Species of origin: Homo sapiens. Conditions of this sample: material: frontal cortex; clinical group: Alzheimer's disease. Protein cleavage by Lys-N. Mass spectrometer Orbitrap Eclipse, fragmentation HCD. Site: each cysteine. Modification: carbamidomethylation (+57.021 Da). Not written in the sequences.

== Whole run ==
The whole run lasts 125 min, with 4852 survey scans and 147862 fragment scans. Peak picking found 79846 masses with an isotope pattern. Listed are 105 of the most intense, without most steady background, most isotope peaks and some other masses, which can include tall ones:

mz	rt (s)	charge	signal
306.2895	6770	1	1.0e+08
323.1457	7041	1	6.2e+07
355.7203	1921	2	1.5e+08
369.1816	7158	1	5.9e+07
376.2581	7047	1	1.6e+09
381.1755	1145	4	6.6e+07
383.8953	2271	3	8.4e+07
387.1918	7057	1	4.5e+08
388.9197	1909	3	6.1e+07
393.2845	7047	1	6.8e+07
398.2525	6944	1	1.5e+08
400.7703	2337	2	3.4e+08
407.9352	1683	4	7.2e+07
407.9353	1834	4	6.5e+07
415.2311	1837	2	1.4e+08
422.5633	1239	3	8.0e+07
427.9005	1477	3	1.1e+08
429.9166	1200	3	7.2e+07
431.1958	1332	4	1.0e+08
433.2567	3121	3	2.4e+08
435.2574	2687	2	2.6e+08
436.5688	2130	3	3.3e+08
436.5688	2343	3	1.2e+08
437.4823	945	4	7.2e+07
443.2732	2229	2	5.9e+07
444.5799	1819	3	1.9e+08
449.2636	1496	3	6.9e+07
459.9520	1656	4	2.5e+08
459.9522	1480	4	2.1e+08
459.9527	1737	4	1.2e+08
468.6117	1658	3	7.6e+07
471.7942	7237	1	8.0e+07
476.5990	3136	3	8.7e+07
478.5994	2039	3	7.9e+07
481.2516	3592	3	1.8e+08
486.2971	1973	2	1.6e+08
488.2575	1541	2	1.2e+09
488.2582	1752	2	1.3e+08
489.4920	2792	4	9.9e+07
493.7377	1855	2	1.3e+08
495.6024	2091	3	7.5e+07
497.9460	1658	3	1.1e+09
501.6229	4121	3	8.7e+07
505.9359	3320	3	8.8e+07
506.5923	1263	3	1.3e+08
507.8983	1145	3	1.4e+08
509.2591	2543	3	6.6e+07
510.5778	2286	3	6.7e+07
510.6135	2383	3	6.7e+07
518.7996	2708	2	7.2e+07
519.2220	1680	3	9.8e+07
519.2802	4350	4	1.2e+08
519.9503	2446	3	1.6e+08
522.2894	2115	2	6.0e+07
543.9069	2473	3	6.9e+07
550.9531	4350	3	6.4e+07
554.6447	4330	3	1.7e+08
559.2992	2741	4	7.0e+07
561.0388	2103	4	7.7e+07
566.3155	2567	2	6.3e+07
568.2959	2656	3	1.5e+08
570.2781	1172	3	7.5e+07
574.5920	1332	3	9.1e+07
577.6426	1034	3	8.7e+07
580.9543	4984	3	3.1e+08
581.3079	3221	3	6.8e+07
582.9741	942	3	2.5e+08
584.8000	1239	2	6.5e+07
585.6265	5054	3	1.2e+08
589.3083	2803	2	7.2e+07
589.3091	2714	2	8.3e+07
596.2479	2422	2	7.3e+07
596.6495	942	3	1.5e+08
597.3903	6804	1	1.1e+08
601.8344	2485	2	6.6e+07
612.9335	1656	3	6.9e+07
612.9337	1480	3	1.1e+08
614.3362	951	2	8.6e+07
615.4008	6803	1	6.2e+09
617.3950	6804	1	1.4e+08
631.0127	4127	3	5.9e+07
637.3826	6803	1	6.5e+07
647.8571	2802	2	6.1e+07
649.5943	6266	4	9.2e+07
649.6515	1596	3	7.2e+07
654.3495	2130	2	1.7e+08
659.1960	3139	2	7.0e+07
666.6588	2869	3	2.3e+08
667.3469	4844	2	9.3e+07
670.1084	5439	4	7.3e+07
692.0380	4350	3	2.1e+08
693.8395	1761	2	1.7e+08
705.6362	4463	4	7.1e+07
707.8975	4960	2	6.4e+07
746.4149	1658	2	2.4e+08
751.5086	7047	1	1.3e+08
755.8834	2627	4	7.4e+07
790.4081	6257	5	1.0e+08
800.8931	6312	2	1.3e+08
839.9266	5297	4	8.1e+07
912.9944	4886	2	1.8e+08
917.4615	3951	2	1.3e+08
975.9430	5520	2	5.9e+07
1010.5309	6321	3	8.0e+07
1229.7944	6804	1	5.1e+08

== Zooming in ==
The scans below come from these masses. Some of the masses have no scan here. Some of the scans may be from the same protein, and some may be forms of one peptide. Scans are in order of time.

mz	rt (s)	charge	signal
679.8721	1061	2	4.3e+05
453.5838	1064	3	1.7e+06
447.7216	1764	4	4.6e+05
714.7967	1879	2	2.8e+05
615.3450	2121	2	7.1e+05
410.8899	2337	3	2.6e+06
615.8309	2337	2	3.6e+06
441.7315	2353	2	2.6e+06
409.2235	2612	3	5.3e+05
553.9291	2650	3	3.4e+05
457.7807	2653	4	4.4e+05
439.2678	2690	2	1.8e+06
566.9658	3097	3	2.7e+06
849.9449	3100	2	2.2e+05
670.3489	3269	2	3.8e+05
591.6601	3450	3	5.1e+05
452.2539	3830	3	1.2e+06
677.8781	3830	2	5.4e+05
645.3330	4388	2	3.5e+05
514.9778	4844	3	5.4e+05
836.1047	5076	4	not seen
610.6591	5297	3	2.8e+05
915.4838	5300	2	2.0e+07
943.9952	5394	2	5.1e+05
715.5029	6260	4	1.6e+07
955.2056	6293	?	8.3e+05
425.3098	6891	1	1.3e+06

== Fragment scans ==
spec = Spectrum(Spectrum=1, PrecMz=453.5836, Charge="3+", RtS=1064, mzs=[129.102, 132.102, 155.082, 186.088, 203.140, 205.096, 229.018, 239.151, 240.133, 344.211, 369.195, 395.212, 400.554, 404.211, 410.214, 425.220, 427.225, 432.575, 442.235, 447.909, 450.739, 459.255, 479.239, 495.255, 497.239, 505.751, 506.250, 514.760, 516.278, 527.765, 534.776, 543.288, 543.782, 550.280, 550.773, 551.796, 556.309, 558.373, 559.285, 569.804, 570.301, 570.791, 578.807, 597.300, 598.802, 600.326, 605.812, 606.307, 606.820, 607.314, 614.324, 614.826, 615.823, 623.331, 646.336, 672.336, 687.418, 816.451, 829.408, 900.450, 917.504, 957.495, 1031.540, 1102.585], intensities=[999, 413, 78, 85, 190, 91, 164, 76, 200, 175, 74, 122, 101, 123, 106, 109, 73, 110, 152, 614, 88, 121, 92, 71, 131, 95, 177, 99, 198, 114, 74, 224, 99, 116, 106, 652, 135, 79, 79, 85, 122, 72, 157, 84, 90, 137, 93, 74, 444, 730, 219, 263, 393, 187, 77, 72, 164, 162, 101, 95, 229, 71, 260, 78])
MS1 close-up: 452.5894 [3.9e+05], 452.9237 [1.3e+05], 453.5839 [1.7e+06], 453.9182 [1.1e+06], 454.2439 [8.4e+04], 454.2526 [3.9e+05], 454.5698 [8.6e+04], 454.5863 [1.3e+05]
Assigned peaks:
mz,ion
132.102,y1 +L
203.140,y2 +A
558.373,y5 +RKA
687.418,y6 +E
344.211,y6²⁺
816.451,y7 +E
917.504,y8 +T
459.255,y8²⁺
1031.540,y9 +N
516.278,y9²⁺
1102.585,y10 +A
551.796,y10²⁺
615.823,y11²⁺ +Q
442.235,b4
543.288,b5 +T
672.336,b6 +E
479.239,b8²⁺ +ER
578.807,b10²⁺ +KA
614.324,b11²⁺ +A
450.739,y8-NH3²⁺
606.820,y11-H2O²⁺
607.314,y11-NH3²⁺
239.151,b2-H2O
240.133,b2-NH3
425.220,b4-NH3
534.776,b9-NH3²⁺
569.804,b10-H2O²⁺
570.301,b10-NH3²⁺
605.812,b11-NH3²⁺
447.909,prec-NH3³⁺
186.088,internal AN
614.826,b11²⁺ isotope
Match: KQANTEERKAAL, probability 0.99

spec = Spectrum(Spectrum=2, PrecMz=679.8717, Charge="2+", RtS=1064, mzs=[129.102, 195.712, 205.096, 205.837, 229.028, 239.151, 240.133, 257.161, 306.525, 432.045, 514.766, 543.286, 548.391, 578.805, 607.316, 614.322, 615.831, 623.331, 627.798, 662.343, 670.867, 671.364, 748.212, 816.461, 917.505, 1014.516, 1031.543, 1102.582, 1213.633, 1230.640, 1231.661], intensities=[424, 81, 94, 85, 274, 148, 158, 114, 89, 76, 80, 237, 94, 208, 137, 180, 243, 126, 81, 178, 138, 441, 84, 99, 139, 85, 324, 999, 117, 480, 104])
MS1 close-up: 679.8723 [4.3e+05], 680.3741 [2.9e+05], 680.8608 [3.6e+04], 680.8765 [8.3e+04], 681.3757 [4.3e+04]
Same neutral mass as scan 1, in a different charge state and at about the same time. The peaks in common include scan 1's b5, b10²⁺, b11²⁺, y7, y8, y9, y10 and y11²⁺.
Assigned peaks:
mz,ion
816.461,y7
917.505,y8 +T
1031.543,y9 +N
1102.582,y10 +A
1230.640,y11 +Q
615.831,y11²⁺
257.161,b2 +KQ
543.286,b5 +ANT
578.805,b10²⁺
614.322,b11²⁺ +A
1014.516,y9-NH3
607.316,y11-NH3²⁺
239.151,b2-H2O
240.133,b2-NH3
670.867,prec-H2O²⁺
671.364,prec-NH3²⁺
Match: KQANTEERKAAL, probability 0.99

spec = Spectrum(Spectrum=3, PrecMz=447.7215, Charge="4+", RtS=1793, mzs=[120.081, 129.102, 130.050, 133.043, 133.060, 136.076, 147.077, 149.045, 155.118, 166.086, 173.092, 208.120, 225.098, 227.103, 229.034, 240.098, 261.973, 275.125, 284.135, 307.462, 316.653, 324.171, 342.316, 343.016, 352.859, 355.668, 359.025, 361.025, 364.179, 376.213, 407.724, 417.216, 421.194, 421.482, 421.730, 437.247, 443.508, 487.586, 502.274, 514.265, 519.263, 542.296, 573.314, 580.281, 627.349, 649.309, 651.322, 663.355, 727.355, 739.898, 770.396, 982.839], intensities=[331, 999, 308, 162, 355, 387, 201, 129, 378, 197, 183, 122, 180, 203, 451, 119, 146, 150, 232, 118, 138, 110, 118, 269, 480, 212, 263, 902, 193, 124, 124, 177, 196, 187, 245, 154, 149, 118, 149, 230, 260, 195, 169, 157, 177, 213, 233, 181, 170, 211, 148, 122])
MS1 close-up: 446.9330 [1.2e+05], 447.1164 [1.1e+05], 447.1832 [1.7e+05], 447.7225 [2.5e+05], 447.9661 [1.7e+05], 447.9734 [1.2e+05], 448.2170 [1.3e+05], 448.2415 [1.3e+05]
Assigned peaks:
mz,ion
133.060,y1 +N
129.102,b2²⁺ +KK
519.263,b4 +M(ox)D
727.355,b6 +AH
364.179,b6²⁺
663.355,b6-CH4SO
355.668,b6-NH3²⁺
120.081,immonium F
133.043,immonium C(cam)
Match: KKM(ox)DAHPPRLFACSN, probability 0.80 / another sequence or form, probability 0.20

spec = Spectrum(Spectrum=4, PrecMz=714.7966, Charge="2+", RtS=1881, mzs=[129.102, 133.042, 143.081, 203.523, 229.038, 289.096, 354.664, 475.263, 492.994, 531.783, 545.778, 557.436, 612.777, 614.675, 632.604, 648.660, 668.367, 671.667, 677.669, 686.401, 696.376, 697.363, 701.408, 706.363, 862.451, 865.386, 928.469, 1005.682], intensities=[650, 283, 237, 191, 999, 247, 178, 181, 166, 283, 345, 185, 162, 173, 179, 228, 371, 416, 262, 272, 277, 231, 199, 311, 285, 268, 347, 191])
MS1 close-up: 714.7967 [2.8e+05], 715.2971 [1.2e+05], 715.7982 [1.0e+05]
Assigned peaks: none
Match: none found

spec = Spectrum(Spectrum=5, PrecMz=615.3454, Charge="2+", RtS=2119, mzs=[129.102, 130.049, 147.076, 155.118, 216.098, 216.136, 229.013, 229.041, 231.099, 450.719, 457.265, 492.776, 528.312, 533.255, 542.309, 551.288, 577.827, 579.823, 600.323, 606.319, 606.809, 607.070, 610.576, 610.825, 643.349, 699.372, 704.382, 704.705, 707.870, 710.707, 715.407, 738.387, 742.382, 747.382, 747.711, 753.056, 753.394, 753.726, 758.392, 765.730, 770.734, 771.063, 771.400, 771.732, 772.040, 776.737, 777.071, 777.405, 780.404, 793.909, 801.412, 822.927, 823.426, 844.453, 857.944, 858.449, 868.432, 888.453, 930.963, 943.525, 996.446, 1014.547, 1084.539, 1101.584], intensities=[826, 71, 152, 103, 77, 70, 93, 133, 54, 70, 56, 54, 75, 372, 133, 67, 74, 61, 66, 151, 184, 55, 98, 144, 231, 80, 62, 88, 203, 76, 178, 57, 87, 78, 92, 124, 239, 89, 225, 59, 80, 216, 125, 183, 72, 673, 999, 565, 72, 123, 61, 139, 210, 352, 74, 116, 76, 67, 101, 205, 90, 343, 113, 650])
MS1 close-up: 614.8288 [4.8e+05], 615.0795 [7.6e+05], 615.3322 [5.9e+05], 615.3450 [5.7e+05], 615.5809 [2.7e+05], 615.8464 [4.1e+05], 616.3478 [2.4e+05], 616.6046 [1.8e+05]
Assigned peaks:
mz,ion
147.076,y2 +AG
715.407,y7
844.453,y8 +E
943.525,y9 +V
1014.547,y10 +A
1101.584,y11 +S
551.288,y11²⁺
216.136,b2 +KS
492.776,b9²⁺
542.309,b10²⁺ +V
577.827,b11²⁺ +A
Match: KSAVEAERLVAG, probability 0.99

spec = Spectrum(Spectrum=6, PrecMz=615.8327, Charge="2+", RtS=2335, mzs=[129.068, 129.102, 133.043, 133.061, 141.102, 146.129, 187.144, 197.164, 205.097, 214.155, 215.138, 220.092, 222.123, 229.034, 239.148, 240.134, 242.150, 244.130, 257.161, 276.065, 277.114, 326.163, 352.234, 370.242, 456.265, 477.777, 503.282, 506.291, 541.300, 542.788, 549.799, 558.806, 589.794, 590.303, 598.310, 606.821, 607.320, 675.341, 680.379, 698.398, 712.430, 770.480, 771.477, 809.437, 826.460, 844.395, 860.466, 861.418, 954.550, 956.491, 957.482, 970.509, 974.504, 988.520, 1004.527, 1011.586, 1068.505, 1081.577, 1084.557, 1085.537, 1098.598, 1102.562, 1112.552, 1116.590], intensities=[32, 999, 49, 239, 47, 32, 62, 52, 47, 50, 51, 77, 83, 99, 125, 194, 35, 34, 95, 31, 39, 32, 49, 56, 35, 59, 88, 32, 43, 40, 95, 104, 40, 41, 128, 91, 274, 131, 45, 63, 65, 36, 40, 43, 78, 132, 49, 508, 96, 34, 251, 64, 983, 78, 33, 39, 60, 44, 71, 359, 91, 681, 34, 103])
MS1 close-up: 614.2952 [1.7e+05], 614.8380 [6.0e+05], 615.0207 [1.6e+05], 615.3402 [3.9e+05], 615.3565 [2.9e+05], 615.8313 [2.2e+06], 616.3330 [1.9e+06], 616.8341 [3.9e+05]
Assigned peaks:
mz,ion
133.061,y1 +N
220.092,y2 +S
277.114,y3 +G
675.341,y6 +RIE
861.418,y7 +W
974.504,y8 +I
1102.562,y9 +Q
257.161,b2 +KQ
370.242,b3 +I
712.430,b5 +WR
954.550,b7 +IE
477.777,b7²⁺
1011.586,b8 +G
506.291,b8²⁺
1098.598,b9 +S
549.799,b9²⁺
844.395,y7-NH3
956.491,y8-H2O
957.482,y8-NH3
1084.557,y9-H2O
1085.537,y9-NH3
542.788,y9-H2O²⁺
239.148,b2-H2O
240.134,b2-NH3
352.234,b3-H2O
1081.577,b9-NH3
541.300,b9-NH3²⁺
606.821,prec-H2O²⁺
607.320,prec-NH3²⁺
214.155,internal QI-CO
242.150,internal QI
Match: KQIWRIEGSN, probability 0.99

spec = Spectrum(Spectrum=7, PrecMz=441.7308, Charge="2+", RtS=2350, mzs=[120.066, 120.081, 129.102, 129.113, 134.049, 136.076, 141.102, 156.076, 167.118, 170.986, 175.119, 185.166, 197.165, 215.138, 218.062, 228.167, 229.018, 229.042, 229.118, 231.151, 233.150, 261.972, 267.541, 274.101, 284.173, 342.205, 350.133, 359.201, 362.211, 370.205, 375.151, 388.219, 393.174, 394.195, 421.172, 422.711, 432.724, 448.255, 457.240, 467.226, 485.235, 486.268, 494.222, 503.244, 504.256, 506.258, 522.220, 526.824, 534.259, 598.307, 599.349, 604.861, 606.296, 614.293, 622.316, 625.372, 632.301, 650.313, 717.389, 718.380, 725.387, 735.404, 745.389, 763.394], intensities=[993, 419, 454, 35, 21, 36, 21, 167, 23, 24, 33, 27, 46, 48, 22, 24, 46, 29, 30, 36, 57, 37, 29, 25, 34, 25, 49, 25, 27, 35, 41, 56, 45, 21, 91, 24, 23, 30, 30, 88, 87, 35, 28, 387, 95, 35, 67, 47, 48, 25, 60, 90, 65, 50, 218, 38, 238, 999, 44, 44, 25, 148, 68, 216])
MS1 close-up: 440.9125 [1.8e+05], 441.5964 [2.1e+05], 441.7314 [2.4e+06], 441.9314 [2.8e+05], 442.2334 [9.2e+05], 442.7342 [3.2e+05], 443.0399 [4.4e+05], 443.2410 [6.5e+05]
Assigned peaks:
mz,ion
120.066,y1 +T
233.150,y2 +I
388.219,b4
503.244,b5 +D
650.313,b6 +F
763.394,b7 +I
215.138,y2-H2O
362.211,y3-H2O
370.205,b4-H2O
485.235,b5-H2O
632.301,b6-H2O
745.389,b7-H2O
622.316,a6
735.404,a7
432.724,prec-H2O²⁺
274.101,internal ASD
350.133,internal SDF
375.151,internal TASD
421.172,internal ASDF
120.081,immonium F
Match: KTASDFIT, probability 0.99

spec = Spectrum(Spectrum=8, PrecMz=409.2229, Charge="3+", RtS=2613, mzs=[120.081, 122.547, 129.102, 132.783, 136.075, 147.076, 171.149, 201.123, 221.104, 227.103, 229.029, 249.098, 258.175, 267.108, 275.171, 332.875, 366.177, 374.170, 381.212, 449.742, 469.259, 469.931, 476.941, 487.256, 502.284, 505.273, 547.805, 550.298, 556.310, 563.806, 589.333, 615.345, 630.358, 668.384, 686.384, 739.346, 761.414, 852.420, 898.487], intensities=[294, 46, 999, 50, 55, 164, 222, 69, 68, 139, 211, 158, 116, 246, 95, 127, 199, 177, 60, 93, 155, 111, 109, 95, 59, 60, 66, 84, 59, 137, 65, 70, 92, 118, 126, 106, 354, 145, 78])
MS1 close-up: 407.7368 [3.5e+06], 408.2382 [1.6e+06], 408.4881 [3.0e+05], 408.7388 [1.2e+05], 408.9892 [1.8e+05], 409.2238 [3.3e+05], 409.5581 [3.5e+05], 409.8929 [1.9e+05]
Assigned peaks:
mz,ion
147.076,y2 +AG
275.171,y3 +K
761.414,y7
381.212,y7²⁺
898.487,y8 +H
449.742,y8²⁺
563.806,y10²⁺ +VE
171.149,a2
366.177,internal VEH
374.170,internal PEF
487.256,internal PEFL
615.345,internal PEFLK
686.384,internal PEFLKA
120.081,immonium F
Match: VVEHPEFLKAG, probability 0.90

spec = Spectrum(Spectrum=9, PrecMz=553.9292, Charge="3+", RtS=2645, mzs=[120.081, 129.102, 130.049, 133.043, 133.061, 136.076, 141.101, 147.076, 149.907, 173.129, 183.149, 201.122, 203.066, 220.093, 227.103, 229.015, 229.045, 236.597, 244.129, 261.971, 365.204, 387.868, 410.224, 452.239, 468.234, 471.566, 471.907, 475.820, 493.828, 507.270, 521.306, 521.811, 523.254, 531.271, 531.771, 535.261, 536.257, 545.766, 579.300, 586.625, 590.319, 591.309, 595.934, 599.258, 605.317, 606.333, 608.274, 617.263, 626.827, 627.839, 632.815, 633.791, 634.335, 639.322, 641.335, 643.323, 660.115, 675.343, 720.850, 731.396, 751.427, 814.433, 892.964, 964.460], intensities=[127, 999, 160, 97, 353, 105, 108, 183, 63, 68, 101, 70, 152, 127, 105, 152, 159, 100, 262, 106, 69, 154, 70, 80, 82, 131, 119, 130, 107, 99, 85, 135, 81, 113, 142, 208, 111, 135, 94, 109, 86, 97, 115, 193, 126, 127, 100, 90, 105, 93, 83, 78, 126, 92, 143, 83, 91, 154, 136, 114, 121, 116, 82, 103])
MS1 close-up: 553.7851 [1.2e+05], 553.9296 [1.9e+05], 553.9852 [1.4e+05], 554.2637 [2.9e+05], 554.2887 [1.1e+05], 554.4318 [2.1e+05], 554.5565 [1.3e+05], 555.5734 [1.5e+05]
Assigned peaks:
mz,ion
133.061,y1 +N
220.093,y2 +S
964.460,y8
531.271,y9²⁺ +P
599.258,b5
531.771,b9²⁺
605.317,b10²⁺ +F
720.850,b12²⁺ +AC
203.066,y2-NH3
535.261,b5-CH4SO
120.081,immonium F
133.043,immonium C(cam)
Match: KM(ox)DAHPPRLFACSN, probability 0.90

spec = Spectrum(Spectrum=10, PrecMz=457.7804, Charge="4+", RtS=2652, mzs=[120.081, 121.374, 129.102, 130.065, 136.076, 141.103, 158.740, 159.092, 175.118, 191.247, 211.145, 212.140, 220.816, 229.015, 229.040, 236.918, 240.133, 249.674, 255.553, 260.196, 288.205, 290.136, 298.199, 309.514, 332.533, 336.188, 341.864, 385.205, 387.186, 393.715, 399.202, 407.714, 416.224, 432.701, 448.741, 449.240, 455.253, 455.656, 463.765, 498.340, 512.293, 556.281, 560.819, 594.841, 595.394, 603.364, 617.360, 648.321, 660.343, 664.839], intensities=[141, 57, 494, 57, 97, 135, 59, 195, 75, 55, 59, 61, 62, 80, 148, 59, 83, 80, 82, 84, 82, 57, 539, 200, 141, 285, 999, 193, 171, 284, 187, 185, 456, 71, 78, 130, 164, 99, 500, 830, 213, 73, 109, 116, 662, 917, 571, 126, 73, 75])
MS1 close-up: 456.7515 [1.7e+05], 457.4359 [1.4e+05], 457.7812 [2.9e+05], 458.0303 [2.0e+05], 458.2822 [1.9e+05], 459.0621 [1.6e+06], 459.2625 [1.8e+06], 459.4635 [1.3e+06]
Assigned peaks:
mz,ion
175.118,y1 +R
288.205,y2 +L
498.340,y4 +PI
249.674,y4²⁺
595.394,y5 +P
298.199,y5²⁺
463.765,b9²⁺
309.514,b9³⁺
512.293,b10²⁺ +P
341.864,b10³⁺
560.819,b11²⁺ +P
617.360,b12²⁺ +L
212.140,b2-H2O
455.253,b9-NH3²⁺
211.145,internal PL
Match: KTNRAARGAPPLPPILR, probability 0.90

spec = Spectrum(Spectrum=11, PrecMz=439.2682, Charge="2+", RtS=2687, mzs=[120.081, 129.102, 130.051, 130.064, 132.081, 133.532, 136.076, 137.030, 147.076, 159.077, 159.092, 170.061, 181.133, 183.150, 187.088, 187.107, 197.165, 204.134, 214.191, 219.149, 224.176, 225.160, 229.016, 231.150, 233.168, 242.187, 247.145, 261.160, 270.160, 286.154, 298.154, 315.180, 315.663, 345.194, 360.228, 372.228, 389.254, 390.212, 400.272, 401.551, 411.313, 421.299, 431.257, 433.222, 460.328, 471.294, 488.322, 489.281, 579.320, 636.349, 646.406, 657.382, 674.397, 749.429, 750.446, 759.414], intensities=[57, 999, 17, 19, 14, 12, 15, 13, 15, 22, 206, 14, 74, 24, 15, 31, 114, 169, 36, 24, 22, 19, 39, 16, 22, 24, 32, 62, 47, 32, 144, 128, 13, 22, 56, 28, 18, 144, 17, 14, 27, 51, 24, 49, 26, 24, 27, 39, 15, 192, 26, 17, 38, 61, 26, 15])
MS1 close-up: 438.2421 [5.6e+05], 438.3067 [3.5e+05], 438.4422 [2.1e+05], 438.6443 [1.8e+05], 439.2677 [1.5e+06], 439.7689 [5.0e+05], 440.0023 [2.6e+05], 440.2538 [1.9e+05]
Assigned peaks:
mz,ion
204.134,y2 +KG
390.212,y3 +W
489.281,y4 +V
636.349,y5 +F
749.429,y6 +I
242.187,b2 +KI
389.254,b3 +F
488.322,b4 +V
674.397,b5 +W
187.107,y2-NH3
224.176,b2-H2O
225.160,b2-NH3
372.228,b3-NH3
471.294,b4-NH3
214.191,a2
460.328,a4
646.406,a5
360.228,internal IFV
433.222,internal FVW
120.081,immonium F
159.092,immonium W
Match: KIFVWKG, probability 0.99

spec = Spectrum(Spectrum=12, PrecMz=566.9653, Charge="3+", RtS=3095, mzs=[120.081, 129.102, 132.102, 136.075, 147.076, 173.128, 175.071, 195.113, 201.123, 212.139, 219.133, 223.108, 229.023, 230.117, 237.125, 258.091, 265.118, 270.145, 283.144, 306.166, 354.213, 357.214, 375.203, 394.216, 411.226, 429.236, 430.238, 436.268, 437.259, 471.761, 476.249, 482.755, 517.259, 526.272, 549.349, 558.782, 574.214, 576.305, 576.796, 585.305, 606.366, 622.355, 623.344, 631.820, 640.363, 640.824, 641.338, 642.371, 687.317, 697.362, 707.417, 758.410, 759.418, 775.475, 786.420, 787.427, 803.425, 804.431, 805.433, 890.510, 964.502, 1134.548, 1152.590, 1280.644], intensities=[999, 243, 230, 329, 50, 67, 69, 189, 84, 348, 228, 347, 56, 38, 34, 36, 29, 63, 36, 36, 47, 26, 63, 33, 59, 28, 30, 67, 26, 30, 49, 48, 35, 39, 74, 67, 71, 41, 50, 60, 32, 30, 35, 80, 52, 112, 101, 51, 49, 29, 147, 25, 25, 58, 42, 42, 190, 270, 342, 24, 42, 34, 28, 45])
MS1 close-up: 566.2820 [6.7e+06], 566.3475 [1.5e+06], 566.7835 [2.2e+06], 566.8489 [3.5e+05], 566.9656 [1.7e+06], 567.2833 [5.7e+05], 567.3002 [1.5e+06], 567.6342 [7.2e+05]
Assigned peaks:
mz,ion
132.102,y1 +L
219.133,y2 +S
306.166,y3 +S
436.268,b4
549.349,b5 +I
606.366,b6 +G
707.417,b7 +T
354.213,b7²⁺
964.502,b9 +PC
482.755,b9²⁺
526.272,b10²⁺ +S
1152.590,b11 +T
576.796,b11²⁺
1280.644,b12 +Q
640.824,b12²⁺
697.362,b13²⁺ +I
201.123,y2-H2O
517.259,b10-H2O²⁺
631.820,b12-H2O²⁺
Match: KAHVIGTPCSTQISSL, probability 0.99

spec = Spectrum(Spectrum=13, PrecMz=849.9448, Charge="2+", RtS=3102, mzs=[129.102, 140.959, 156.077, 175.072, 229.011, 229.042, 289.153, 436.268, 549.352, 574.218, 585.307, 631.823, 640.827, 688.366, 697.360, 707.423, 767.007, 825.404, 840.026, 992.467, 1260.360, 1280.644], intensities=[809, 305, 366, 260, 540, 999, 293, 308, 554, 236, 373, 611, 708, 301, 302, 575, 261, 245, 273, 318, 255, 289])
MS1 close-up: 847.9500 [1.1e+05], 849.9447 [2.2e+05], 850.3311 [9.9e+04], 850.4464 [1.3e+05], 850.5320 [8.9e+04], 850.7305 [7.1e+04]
The same neutral mass as scan 12, at another charge and at about the same time. The peaks in common include scan 12's b4, b5, b7, b12 and b12²⁺.
Assigned peaks:
mz,ion
992.467,y9
436.268,b4
549.352,b5 +I
707.423,b7 +GT
1280.644,b12
640.827,b12²⁺
631.823,b12-H2O²⁺
688.366,b13-H2O²⁺
175.072,internal SS
Match: KAHVIGTPCSTQISSL, probability 0.90

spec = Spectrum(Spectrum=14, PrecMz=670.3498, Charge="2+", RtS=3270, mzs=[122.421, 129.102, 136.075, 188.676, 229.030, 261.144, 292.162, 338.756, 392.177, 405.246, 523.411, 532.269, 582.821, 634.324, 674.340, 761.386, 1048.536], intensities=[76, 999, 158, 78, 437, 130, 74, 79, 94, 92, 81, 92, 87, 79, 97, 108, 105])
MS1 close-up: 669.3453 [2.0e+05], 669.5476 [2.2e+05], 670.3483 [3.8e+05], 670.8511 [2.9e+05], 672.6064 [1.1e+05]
Assigned peaks:
mz,ion
261.144,y2 +LE
634.324,y5 +KNM
1048.536,y9
292.162,b2 +KY
405.246,b3 +L
136.075,immonium Y
Match: KYLDVSKNMLE, probability 0.90

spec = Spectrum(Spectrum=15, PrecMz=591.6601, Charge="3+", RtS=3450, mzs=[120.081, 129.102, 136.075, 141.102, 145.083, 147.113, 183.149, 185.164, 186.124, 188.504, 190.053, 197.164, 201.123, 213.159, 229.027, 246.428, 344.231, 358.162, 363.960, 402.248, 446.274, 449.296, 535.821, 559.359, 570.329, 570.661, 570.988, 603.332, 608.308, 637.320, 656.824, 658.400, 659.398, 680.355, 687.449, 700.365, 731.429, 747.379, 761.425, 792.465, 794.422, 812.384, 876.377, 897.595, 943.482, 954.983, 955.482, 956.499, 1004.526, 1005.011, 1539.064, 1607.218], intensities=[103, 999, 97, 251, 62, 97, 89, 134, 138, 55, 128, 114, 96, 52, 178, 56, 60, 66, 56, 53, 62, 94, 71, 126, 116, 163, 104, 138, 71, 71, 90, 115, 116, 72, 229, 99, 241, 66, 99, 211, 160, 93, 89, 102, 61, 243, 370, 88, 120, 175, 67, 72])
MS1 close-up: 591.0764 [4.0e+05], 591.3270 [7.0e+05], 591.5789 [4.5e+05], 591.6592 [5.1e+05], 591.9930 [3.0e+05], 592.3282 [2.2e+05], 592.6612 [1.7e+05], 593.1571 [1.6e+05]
Assigned peaks:
mz,ion
446.274,y4
559.359,y5 +L
687.449,y6 +K
344.231,y6²⁺
897.595,y8 +PI
449.296,y8²⁺
792.465,y14²⁺
190.053,b1 +(ac)-M(ox)
876.377,b7
201.123,y2-H2O
812.384,b7-CH4SO
570.329,prec-CH4SO³⁺
570.661,prec-CH4SO³⁺ isotope
Match: (ac)-M(ox)DTSRVQPIKLARVT, probability 0.90

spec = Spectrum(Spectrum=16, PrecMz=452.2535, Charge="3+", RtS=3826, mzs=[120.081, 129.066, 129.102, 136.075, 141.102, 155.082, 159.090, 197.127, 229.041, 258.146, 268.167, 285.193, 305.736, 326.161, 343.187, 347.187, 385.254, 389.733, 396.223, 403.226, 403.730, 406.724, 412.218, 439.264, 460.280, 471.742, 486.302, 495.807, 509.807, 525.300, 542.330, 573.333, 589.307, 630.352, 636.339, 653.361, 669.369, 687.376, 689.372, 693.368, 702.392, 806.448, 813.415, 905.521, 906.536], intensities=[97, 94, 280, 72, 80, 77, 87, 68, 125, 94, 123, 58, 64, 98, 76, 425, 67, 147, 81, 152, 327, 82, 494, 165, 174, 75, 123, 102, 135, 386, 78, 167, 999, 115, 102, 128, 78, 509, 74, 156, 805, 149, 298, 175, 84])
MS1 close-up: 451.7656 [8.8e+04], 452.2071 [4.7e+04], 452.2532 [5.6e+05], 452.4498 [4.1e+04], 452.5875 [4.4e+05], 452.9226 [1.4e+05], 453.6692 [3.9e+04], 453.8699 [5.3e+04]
Assigned peaks:
mz,ion
403.226,y3 +RVE
589.307,y4 +W
702.392,y5 +I
258.146,b2 +KE
412.218,b4 +PG
525.300,b5 +L
653.361,b6 +Q
343.187,y5-NH3²⁺
813.415,y6-NH3
406.724,y6-H2O²⁺
636.339,b6-NH3
155.082,internal PG
268.167,internal PGL
396.223,internal PGLQ
159.090,immonium W
Match: KEPGLQIWRVE, probability 0.99

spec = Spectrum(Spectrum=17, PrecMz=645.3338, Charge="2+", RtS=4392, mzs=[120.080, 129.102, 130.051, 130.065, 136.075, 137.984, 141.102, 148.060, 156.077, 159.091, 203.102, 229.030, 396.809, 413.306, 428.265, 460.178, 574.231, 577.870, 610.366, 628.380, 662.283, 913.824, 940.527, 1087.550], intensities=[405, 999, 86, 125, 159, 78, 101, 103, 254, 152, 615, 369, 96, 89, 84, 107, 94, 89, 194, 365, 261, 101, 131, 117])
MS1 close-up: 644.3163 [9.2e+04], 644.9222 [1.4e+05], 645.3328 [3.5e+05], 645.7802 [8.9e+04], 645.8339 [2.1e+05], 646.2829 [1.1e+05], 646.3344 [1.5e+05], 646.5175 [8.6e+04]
Assigned peaks:
mz,ion
203.102,y2 +PS
662.283,y6
428.265,b3 +KLW
628.380,b5 +TV
940.527,b8 +PTN
1087.550,b9 +M(ox)
610.366,b5-H2O
159.091,immonium W
Match: KLWTVPTNM(ox)PS, probability 0.90

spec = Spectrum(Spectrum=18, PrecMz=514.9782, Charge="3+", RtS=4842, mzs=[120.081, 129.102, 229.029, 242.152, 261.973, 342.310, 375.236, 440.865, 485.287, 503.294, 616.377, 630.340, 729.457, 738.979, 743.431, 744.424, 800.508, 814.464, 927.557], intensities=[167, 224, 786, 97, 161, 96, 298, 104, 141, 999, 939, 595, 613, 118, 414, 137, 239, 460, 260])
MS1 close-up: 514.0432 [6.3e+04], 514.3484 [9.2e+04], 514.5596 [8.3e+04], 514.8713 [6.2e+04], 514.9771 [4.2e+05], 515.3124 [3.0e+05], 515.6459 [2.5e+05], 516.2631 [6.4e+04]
Assigned peaks:
mz,ion
375.236,y3 +SRL
503.294,y4 +Q
616.377,y5 +L
729.457,y6 +L
800.508,y7 +A
630.340,b6
743.431,b7 +I
814.464,b8 +A
927.557,b9 +L
485.287,y4-H2O
242.152,b5-H2O²⁺
Match: KALTSEIALLQSRL, probability 0.90

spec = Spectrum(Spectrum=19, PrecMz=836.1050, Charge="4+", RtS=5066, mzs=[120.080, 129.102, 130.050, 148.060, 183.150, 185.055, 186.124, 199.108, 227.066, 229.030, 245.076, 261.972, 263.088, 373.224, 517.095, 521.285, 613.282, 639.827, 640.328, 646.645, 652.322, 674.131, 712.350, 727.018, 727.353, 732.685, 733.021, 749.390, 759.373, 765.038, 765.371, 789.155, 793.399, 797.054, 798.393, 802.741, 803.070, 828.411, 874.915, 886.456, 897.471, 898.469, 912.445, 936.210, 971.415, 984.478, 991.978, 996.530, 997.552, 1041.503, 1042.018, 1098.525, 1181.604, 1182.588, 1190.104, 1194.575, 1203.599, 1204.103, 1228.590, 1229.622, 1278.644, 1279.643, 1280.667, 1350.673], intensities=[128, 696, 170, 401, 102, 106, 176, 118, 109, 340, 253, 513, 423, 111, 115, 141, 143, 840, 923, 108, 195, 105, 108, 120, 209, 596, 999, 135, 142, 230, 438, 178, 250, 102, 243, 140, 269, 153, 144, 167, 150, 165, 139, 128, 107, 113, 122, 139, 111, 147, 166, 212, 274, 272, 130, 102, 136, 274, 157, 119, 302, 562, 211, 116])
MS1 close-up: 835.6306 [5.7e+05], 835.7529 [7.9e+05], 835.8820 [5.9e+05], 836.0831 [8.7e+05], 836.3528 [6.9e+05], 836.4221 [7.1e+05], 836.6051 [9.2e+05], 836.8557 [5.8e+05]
Assigned peaks: none
Match: unidentified

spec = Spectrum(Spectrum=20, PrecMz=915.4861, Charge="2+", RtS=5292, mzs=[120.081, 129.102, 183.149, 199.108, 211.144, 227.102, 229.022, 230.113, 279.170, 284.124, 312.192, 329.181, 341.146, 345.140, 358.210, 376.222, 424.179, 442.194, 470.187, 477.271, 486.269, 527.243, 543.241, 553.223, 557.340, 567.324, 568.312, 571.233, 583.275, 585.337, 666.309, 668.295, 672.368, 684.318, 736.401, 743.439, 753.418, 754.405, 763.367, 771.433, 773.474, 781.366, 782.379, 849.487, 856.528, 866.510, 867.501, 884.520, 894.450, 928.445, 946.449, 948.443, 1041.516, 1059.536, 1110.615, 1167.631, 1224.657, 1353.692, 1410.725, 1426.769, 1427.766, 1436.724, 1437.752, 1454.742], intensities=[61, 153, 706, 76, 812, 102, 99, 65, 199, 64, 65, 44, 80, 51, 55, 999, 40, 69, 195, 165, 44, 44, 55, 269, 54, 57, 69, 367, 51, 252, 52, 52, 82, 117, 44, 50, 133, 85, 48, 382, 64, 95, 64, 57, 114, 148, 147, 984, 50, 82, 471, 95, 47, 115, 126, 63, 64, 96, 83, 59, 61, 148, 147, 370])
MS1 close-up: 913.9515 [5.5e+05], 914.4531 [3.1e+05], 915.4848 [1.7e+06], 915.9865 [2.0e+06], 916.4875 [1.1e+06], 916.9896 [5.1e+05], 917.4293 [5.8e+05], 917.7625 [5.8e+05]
Assigned peaks:
mz,ion
279.170,y2 +LF
376.222,y3 +P
477.271,y4 +T
946.449,y9
1059.536,y10 +L
358.210,b3 +KQT
486.269,b4 +Q
585.337,b5 +V
672.368,b6 +S
771.433,b7 +V
884.520,b8 +L
1110.615,b10 +PE
1167.631,b11 +G
1224.657,b12 +G
1353.692,b13 +E
1454.742,b14 +T
928.445,y9-H2O
1041.516,y10-H2O
567.324,b5-H2O
568.312,b5-NH3
753.418,b7-H2O
754.405,b7-NH3
866.510,b8-H2O
867.501,b8-NH3
1436.724,b14-H2O
557.340,a5
743.439,a7
856.528,a8
183.149,internal LP-CO
199.108,internal TP
211.144,internal LP
227.102,internal PE
230.113,internal QT
284.124,internal PEG
312.192,internal TPL
329.181,internal TQV
341.146,internal PEGG
345.140,internal GGET
470.187,internal PEGGE
571.233,internal PEGGET
120.081,immonium F
Match: KQTQVSVLPEGGETPLF, probability 0.99

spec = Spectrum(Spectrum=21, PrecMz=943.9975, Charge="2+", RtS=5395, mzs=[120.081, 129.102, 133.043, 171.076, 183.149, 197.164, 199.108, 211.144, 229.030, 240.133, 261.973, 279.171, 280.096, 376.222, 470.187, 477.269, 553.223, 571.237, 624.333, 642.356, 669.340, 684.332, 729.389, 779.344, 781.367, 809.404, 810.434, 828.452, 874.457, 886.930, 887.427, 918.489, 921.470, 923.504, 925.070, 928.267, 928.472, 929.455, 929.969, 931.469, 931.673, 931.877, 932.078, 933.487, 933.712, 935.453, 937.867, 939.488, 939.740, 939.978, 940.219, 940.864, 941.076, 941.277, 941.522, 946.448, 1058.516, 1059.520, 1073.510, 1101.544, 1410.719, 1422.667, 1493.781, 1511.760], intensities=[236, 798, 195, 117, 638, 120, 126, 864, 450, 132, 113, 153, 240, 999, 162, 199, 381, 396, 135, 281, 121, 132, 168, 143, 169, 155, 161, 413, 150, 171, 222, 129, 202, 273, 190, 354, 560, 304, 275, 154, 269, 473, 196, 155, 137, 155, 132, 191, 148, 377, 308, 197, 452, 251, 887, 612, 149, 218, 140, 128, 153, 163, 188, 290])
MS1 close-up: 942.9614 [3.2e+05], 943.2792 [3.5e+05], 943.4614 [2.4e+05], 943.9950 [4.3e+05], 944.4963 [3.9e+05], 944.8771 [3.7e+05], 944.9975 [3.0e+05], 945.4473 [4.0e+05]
Assigned peaks: none
Match: unidentified

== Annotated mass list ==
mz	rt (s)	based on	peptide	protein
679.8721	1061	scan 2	KQANTEERKAAL	GSN
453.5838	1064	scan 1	KQANTEERKAAL	GSN
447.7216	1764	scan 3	KKM(ox)DAHPPRLFACSN (uncertain)	GSN, if the peptide is right
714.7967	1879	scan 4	unknown	-
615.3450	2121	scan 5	KSAVEAERLVAG	RPN1
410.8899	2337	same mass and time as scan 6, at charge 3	KQIWRIEGSN	GSN
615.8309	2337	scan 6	KQIWRIEGSN	GSN
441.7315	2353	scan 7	KTASDFIT	GSN
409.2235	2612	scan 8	VVEHPEFLKAG	GSN
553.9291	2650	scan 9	KM(ox)DAHPPRLFACSN	GSN
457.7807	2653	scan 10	KTNRAARGAPPLPPILR	WIPF2
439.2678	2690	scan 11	KIFVWKG	GSN
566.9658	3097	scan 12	KAHVIGTPCSTQISSL	OMG
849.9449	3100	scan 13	KAHVIGTPCSTQISSL	OMG
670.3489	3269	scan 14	KYLDVSKNMLE	OMG
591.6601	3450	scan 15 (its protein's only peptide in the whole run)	(ac)-M(ox)DTSRVQPIKLARVT	RPS28 (rests on one peptide)
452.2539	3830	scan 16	KEPGLQIWRVE	GSN
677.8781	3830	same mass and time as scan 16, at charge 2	KEPGLQIWRVE	GSN
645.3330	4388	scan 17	KLWTVPTNM(ox)PS	OMG
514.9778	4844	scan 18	KALTSEIALLQSRL	RPN1
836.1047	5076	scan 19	unknown	-
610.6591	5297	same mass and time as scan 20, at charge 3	KQTQVSVLPEGGETPLF	GSN
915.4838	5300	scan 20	KQTQVSVLPEGGETPLF	GSN
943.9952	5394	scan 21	unknown	-
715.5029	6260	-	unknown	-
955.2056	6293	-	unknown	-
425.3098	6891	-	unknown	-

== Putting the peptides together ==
- Scans 1, 2, 6, 7, 8, 9, 11, 16 and 20: 8 peptides of Gelsolin (GSN, P06396). These scans cover residues 53-74, 341-367, 373-389, 447-456 and 661-674 of its 782 residues. Scan 3 may belong here too.
- Scans 5 and 18: 2 peptides of Dolichyl-diphosphooligosaccharide--protein glycosyltransferase subunit 1 (RPN1, P04843). These scans cover residues 524-537 and 564-575 of its 607 residues.
- Scans 12, 13, 14 and 17: 3 peptides of Oligodendrocyte-myelin glycoprotein (OMG, P23515). These scans cover residues 126-136, 157-167 and 246-261 of its 440 residues.